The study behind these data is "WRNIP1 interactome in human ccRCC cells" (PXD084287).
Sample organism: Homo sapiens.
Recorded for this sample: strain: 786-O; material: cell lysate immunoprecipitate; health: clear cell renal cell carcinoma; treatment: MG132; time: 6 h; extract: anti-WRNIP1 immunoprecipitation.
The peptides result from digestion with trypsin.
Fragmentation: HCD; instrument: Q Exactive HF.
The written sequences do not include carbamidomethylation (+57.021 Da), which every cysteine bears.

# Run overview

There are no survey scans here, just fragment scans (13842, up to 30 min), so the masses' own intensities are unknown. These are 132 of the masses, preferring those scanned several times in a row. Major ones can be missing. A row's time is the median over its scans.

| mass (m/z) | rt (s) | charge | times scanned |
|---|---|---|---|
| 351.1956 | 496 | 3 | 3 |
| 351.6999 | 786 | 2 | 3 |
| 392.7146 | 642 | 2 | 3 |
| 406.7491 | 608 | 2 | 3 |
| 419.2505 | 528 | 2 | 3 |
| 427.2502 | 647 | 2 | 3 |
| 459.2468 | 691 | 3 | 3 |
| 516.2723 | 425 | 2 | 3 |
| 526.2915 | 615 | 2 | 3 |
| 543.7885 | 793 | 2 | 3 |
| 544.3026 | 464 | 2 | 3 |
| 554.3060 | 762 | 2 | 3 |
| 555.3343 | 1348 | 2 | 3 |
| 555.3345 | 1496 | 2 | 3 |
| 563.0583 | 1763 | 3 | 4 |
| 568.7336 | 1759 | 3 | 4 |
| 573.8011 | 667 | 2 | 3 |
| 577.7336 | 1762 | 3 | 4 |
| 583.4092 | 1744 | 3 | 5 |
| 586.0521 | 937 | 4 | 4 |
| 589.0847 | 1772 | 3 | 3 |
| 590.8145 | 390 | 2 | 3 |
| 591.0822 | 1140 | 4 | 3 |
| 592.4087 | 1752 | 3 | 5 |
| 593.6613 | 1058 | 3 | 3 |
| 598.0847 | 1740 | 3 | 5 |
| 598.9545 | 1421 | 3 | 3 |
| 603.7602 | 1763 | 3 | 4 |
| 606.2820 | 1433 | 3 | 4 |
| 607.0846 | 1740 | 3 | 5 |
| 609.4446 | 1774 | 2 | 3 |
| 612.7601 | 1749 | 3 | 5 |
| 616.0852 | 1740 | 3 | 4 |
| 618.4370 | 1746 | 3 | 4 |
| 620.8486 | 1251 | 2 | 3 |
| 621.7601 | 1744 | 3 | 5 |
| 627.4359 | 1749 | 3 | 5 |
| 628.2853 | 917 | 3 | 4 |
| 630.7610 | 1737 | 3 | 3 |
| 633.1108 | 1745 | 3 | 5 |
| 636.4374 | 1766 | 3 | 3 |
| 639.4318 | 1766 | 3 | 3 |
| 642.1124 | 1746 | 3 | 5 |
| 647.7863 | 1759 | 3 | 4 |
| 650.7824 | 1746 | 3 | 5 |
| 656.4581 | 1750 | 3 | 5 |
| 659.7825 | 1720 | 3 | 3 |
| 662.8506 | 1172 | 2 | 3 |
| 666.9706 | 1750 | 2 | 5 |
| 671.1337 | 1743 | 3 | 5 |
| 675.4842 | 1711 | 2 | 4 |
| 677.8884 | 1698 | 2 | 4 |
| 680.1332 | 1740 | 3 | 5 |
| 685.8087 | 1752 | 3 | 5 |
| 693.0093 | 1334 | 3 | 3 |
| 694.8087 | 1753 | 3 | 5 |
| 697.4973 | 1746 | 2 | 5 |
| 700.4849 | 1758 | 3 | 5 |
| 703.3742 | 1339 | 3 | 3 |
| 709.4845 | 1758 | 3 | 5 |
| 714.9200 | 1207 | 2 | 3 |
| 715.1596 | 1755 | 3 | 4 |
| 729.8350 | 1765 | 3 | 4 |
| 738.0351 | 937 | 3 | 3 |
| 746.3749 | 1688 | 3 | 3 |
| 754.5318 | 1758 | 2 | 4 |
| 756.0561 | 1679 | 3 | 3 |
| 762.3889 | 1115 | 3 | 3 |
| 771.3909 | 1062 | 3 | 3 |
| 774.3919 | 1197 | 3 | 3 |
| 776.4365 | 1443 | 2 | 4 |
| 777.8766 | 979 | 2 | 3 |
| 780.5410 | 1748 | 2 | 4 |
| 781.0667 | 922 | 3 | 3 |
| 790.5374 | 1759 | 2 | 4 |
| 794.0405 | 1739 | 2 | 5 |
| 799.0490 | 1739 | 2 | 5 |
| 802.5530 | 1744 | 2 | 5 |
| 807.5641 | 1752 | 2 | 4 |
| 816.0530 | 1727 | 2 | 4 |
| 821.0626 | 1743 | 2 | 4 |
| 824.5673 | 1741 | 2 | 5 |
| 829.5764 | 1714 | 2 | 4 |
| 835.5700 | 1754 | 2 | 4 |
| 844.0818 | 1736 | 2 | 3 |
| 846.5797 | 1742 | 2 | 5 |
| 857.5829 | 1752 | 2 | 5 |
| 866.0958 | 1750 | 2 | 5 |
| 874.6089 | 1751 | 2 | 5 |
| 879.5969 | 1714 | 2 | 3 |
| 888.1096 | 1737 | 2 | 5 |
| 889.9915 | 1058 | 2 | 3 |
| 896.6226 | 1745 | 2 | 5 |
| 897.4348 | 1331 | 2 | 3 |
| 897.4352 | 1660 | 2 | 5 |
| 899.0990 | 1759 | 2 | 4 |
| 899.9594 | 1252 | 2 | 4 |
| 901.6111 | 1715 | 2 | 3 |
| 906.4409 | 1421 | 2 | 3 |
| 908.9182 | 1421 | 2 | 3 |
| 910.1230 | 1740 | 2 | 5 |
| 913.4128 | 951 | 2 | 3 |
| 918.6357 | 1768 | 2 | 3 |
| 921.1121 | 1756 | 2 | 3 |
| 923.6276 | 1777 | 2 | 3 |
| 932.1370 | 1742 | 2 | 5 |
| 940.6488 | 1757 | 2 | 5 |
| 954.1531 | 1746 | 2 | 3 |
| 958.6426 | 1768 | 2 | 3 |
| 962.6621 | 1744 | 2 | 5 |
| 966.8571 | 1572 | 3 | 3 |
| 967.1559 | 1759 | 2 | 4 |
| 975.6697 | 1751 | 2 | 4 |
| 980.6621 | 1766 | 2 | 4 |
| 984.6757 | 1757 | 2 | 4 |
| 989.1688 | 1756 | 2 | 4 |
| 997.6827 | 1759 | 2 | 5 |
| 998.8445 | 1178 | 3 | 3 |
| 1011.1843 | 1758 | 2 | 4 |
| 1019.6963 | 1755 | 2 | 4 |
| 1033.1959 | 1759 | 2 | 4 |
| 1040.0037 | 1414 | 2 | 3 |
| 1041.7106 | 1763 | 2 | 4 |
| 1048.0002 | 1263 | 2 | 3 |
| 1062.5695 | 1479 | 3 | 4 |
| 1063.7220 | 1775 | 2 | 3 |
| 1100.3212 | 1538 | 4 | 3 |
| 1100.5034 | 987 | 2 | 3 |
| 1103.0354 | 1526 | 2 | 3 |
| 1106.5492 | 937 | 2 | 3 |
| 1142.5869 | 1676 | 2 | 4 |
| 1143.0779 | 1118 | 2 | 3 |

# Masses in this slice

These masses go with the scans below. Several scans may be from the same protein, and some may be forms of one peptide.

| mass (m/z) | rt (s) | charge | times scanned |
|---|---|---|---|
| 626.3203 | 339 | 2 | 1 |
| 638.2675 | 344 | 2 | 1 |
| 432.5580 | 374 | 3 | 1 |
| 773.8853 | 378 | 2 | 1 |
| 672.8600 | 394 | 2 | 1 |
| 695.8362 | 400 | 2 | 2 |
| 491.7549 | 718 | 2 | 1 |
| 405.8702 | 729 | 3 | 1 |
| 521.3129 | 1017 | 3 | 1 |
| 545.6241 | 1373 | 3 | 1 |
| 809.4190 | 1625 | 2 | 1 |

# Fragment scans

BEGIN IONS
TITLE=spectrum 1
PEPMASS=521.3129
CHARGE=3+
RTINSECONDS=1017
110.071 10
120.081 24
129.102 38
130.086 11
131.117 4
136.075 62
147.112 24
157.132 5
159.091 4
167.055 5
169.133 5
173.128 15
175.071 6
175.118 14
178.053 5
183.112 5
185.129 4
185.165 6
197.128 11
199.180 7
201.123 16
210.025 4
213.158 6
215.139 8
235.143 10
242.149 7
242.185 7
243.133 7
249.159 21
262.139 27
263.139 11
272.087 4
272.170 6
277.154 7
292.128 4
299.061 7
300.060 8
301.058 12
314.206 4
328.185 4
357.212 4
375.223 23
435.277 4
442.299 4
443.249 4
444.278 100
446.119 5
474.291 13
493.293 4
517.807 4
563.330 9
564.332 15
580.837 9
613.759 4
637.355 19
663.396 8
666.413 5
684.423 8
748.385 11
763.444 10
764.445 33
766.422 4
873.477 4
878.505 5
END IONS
Peak identities:
129.102 y1-H2O
130.086 y1-NH3
136.075 Imm-Y
147.112 y1
242.185 b2
262.139 y2
314.206 int TVL
328.185 int VLD
357.212 y3-H2O
375.223 y3
442.299 b4
443.249 int TVLE
474.291 y4
637.355 y5
666.413 b6-H2O
684.423 b6
748.385 y6-NH3
Proposed peptides:
1) LKTVLELQYVLDK | 99%
Protein: Caprin-1 (CAPRIN1, Q14444)

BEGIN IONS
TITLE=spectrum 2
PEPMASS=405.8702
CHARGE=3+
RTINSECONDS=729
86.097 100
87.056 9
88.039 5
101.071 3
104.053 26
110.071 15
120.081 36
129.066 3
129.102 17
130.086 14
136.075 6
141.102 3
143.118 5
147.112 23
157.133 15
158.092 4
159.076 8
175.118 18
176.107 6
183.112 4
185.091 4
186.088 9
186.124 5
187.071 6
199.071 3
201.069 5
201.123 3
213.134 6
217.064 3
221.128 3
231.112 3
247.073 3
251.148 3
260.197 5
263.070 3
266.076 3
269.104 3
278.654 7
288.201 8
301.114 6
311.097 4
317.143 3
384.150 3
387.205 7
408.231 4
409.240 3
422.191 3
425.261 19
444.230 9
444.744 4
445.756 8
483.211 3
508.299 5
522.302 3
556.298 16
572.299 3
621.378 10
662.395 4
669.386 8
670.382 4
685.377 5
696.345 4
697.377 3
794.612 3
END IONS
Peak identities:
86.097 Imm-L/I
87.056 Imm-N
88.039 Imm-D
104.053 Imm-M
110.071 Imm-H
158.092 y1-NH3
159.076 int DA-CO
175.118 y1
186.088 int AN
187.071 int DA
199.071 b2-CH4SO
213.134 y3++
251.148 int HL
263.070 b2
269.104 int MH
278.654 y4++
288.201 y2
301.114 int DAN
384.150 b4-CH4SO
408.231 y3-NH3
425.261 y3
556.298 y4
669.386 y5
Proposed peptides:
1) M[+15.9949]DANVLMHLR | 95%
Protein: tRNA (guanine(27)-N(2))-dimethyltransferase (TRMT1L, Q7Z2T5)

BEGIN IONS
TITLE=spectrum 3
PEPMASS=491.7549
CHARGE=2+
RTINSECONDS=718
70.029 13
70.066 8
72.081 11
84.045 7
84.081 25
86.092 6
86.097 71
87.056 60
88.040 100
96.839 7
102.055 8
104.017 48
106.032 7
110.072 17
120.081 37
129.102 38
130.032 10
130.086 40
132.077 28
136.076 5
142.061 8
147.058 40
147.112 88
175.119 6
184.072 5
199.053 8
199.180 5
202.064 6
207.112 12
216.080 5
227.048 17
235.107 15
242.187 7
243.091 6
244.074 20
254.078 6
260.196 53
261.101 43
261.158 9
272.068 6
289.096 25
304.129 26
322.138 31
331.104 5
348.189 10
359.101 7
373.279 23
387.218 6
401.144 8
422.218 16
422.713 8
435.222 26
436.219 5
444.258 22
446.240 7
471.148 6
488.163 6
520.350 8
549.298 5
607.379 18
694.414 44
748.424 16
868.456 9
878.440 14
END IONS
Peak identities:
84.081 Imm-K-NH3
86.097 Imm-L/I
120.081 Imm-F
129.102 y1-H2O
130.086 y1-NH3
147.112 y1
242.187 y2-H2O
260.196 y2
261.101 a3
289.096 b3
348.189 int SLF
435.222 int SSLF
520.350 y4
607.379 y5
694.414 y6
Proposed peptides:
1) CAGSSLFLK | 95%
Protein: ATP-binding cassette sub-family A member 10 (ABCA10, Q8WWZ4) (or a close relative)

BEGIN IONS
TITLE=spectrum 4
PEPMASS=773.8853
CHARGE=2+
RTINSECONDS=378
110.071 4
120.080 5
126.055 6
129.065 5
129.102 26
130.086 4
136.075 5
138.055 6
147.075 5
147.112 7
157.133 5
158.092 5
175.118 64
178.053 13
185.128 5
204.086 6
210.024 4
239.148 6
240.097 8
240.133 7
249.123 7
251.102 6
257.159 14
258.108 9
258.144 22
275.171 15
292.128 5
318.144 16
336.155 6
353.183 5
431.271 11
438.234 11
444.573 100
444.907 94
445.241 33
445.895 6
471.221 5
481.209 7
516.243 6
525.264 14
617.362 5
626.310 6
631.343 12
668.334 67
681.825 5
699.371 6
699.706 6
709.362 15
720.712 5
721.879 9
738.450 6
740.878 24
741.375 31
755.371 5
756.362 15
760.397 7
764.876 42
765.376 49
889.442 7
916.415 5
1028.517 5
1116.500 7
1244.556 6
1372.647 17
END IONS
Peak identities:
158.092 y1-NH3
175.118 y1
240.097 b2-H2O
258.108 b2
353.183 b3-H2O
431.271 y3
631.343 y5
709.362 y11++
760.397 y6
764.876 precursor-H2O++
765.376 precursor-NH3++
889.442 y7
916.415 b7
1028.517 y8-NH3
1116.500 b9
1244.556 b10
1372.647 b11
Proposed peptides:
1) EQLMREEAEQKR | 99%
Protein: Caprin-1 (CAPRIN1, Q14444)

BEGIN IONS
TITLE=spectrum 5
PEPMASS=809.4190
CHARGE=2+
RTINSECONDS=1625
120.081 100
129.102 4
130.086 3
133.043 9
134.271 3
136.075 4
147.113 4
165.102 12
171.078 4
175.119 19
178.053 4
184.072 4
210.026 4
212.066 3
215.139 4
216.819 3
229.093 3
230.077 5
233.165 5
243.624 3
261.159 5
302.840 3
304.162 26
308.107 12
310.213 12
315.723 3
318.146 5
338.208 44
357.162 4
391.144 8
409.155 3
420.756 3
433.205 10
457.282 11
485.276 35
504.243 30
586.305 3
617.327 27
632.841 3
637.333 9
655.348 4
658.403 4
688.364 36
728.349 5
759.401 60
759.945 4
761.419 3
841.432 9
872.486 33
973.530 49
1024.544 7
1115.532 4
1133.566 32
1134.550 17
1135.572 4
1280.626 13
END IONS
Peak identities:
120.081 Imm-F
133.043 Imm-C(cam)
175.119 y1
215.139 int TL
233.165 int IF-CO
261.159 int IF
304.162 y2
308.107 int FC
310.213 a3
338.208 b3
391.144 int FCT-H2O
409.155 int FCT
433.205 y3
457.282 a4
485.276 b4
504.243 y4
617.327 y5
688.364 y6
728.349 b6-H2O
759.401 y7
841.432 b7-H2O
872.486 y8
973.530 y9
1133.566 y10
1280.626 y11
Proposed peptides:
1) [-17.0265]-QLIFCTLAALAEER | 99%
Protein: tRNA (guanine(27)-N(2))-dimethyltransferase (TRMT1L, Q7Z2T5)

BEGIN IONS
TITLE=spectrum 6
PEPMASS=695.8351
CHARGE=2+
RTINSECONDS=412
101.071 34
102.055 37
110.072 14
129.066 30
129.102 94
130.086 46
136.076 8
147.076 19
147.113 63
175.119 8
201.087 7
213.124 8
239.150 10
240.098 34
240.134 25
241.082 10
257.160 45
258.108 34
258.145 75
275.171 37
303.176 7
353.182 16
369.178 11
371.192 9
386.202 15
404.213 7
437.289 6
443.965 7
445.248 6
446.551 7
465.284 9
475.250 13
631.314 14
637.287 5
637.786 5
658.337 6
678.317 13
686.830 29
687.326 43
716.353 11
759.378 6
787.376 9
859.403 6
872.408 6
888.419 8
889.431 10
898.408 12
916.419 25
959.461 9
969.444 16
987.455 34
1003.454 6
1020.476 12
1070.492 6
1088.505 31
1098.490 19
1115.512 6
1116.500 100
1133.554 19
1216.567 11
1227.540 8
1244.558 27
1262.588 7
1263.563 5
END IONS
Compared with scan 4, this peptide measures about 156.10 Da lighter. Shared peaks include scan 4's b2, b7, b9 and b10. Shifted by that mass, divided by the ion's charge: scan 4's y3 to 275.171 (y2 here), y5 to 475.250 (y4 here), y11++ to 631.314 (y10++ here).
Peak identities:
101.071 Imm-Q
102.055 a1
129.102 y1-H2O
130.086 y1-NH3
147.113 y1
201.087 int EA
240.098 b2-H2O
241.082 b2-NH3
257.160 y2-H2O
258.108 b2
258.145 y2-NH3
275.171 y2
353.182 b3-H2O
371.192 b3
386.202 y3-H2O
404.213 y3
475.250 y4
631.314 y10++
658.337 b5
686.830 precursor-H2O++
687.326 precursor-NH3++
759.378 a6
787.376 b6
872.408 y7-NH3
888.419 a7
889.431 y7
898.408 b7-H2O
916.419 b7
959.461 a8
969.444 b8-H2O
987.455 b8
1003.454 y8-NH3
1020.476 y8
1088.505 a9
1098.490 b9-H2O
1116.500 b9
1133.554 y9
1216.567 a10
1227.540 b10-NH3
1244.558 b10
Proposed peptides:
1) EQLMREEAEQK | 99%
Protein: Caprin-1 (CAPRIN1, Q14444)

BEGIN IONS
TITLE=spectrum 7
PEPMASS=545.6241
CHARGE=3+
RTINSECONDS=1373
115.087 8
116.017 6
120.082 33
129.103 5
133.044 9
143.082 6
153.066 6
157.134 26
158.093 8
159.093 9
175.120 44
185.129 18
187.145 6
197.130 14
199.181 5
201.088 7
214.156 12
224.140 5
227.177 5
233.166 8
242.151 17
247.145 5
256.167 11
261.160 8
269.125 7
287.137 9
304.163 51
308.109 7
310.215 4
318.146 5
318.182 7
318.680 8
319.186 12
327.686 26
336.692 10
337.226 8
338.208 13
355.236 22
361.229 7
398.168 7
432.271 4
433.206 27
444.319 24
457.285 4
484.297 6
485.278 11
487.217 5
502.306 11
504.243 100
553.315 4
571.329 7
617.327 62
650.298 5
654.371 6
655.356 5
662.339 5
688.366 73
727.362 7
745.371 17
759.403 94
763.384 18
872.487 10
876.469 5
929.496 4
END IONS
Against scan 5, this peptide measures about 17.03 Da heavier. The peaks in common include that scan's y1, y2, y3, y4, y5, y6, y7 and y8. Shifted by that mass: scan 5's b3 to 355.236, b4 to 502.306.
Peak identities:
115.087 int AA-CO
120.082 Imm-F
133.044 Imm-C(cam)
143.082 int AA
157.134 int LA-CO
158.093 y1-NH3
175.120 y1
185.129 int LA
199.181 int LI-CO
201.088 int AE
214.156 a2
224.140 b2-H2O
227.177 int LI
233.166 int IF-CO
242.151 b2
256.167 int LAA
261.160 int IF
287.137 y2-NH3
304.163 y2
308.109 int FC
337.226 b3-H2O
338.208 b3-NH3
355.236 b3
433.206 y3
484.297 b4-H2O
485.278 b4-NH3
487.217 y4-NH3
502.306 b4
504.243 y4
617.327 y5
662.339 b5
688.366 y6
745.371 b6-H2O
759.403 y7
763.384 b6
872.487 y8
876.469 b7
929.496 b8-H2O
Proposed peptides:
1) QLIFCTLAALAEER | 99%
Protein: tRNA (guanine(27)-N(2))-dimethyltransferase (TRMT1L, Q7Z2T5)

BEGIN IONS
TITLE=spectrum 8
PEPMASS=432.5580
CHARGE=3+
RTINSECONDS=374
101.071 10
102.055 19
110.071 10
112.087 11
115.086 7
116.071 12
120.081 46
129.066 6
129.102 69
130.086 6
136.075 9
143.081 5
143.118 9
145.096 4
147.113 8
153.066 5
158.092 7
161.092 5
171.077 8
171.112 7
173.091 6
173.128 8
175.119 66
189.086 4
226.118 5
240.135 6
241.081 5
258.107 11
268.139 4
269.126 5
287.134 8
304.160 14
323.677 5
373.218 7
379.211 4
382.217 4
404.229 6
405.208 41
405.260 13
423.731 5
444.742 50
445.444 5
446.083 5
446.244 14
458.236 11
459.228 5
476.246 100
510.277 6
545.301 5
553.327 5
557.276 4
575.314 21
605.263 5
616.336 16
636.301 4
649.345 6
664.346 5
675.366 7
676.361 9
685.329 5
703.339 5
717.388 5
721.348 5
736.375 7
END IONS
Peak identities:
101.071 Imm-Q
102.055 Imm-E
112.087 Imm-R-NH3
120.081 Imm-F
143.118 int VA-CO
145.096 int AT-CO
158.092 y1-NH3
161.092 int ST-CO
171.077 int ST-H2O
171.112 int VA
173.091 int AT
175.119 y1
189.086 int ST
258.107 int QE
287.134 y2-NH3
304.160 y2
404.229 b3
405.208 y3
458.236 y4-H2O
476.246 y4
575.314 y5
676.361 y6
703.339 b6-H2O
721.348 b6
Proposed peptides:
1) FKQESTVATER | 98%
Protein: Pinin (PNN, Q9H307)

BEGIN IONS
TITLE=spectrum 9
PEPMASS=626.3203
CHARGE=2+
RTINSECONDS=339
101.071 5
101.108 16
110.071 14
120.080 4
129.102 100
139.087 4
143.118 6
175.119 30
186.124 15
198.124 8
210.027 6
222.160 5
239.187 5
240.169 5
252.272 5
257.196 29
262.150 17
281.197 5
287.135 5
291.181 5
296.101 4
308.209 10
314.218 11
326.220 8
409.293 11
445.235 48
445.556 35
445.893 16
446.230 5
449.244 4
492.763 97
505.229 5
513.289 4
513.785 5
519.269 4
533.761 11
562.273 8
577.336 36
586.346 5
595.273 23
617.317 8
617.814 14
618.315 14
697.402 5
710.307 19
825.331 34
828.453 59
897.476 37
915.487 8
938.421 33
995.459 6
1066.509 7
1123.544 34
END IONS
Peak identities:
101.071 Imm-Q
101.108 a1
175.119 y1
186.124 b2
287.135 y2-NH3
314.218 b3
409.293 b4-H2O
533.761 y8++
562.273 y9++
595.273 y4
617.317 precursor-H2O++
617.814 precursor-NH3++
618.315 precursor-NH3++ M+1
710.307 y5
825.331 y6
938.421 y7
1066.509 y8
1123.544 y9
Proposed peptides:
1) KGKLDDYQER | 99%
Protein: Caprin-1 (CAPRIN1, Q14444)

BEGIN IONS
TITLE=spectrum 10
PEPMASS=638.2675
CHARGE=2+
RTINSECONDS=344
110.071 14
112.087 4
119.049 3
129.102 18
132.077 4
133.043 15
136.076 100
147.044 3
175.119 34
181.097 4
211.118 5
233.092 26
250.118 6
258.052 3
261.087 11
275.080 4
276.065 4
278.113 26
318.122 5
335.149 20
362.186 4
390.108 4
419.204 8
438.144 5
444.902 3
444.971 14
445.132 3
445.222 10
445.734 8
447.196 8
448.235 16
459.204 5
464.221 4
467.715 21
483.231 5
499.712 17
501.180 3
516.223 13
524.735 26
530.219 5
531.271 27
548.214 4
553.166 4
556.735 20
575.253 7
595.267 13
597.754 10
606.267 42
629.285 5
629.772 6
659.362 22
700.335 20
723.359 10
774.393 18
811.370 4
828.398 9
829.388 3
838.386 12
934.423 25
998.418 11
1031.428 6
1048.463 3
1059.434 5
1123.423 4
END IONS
Peak identities:
112.087 Imm-R-NH3
133.043 Imm-C(cam)
136.076 Imm-Y
175.119 y1
250.118 a2
261.087 b2-NH3
275.080 int NC
276.065 int CD
278.113 b2
318.122 y2-NH3
335.149 y2
362.186 y5++
390.108 int NCD
438.144 b3
448.235 y3
467.715 y7-CH4SO++
499.712 y7++
524.735 y8-CH4SO++
531.271 y4-CH4SO
553.166 b4
556.735 y8++
595.267 y4
606.267 precursor-CH4SO++
659.362 y5-CH4SO
723.359 y5
774.393 y6-CH4SO
838.386 y6
934.423 y7-CH4SO
998.418 y7
1048.463 y8-CH4SO
Proposed peptides:
1) YNCDKM[+15.9949]ICR | 99%
Protein: Ubiquitin-ribosomal protein eL40 fusion protein (UBA52, P62987)

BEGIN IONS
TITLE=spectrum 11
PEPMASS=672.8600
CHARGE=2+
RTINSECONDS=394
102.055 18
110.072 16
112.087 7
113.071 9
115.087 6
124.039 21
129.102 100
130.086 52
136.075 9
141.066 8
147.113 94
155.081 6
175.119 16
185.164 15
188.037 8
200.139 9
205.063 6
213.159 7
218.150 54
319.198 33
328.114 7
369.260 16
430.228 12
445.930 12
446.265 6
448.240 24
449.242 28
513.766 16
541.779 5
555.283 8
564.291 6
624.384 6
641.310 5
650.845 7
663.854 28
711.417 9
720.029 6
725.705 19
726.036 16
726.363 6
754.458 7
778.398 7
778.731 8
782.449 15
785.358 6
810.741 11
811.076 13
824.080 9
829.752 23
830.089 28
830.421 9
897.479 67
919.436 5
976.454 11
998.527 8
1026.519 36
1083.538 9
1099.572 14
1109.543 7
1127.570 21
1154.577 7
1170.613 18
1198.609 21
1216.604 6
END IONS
Peak identities:
102.055 Imm-E
112.087 Imm-R-NH3
129.102 y1-H2O
130.086 y1-NH3
147.113 y1
155.081 int GP
185.164 a2
200.139 y2-H2O
213.159 b2
218.150 y2
319.198 y3
369.260 b3
430.228 y4-H2O
448.240 y4
449.242 b9++
513.766 b10++
555.283 b11-H2O++
564.291 b11++
624.384 b6
663.854 precursor-H2O++
711.417 b7
754.458 a8
782.449 b8
897.479 b9
919.436 y9
976.454 y10
998.527 a10
1026.519 b10
1099.572 a11
1127.570 b11
1170.613 a12
1198.609 b12
Proposed peptides:
1) VLRGPTSADETAK | 99%
Protein: tRNA (guanine(27)-N(2))-dimethyltransferase (TRMT1L, Q7Z2T5)

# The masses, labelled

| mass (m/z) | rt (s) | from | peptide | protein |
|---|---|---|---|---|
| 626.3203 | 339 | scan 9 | KGKLDDYQER | CAPRIN1 |
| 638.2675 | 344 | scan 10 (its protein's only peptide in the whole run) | YNCDKM[+15.9949]ICR | UBA52 (rests on one peptide) |
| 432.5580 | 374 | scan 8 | FKQESTVATER | PNN |
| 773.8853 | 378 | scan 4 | EQLMREEAEQKR | CAPRIN1 |
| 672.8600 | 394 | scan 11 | VLRGPTSADETAK | TRMT1L |
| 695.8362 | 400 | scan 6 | EQLMREEAEQK | CAPRIN1 |
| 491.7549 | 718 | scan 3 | CAGSSLFLK | ABCA10 (or a close relative) |
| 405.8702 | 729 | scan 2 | M[+15.9949]DANVLMHLR | TRMT1L |
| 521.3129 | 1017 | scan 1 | LKTVLELQYVLDK | CAPRIN1 |
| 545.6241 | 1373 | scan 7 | QLIFCTLAALAEER | TRMT1L |
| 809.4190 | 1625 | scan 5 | [-17.0265]-QLIFCTLAALAEER | TRMT1L |

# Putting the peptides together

- Scans 1, 4, 6 and 9: 4 peptides of Caprin-1 (CAPRIN1, Q14444). These scans cover residues 72-81 and 134-158 of its 709 residues.
- Scans 2, 5, 7 and 11: 3 peptides of tRNA (guanine(27)-N(2))-dimethyltransferase (TRMT1L, Q7Z2T5). These scans cover residues 261-274, 356-365 and 468-480 of its 733 residues.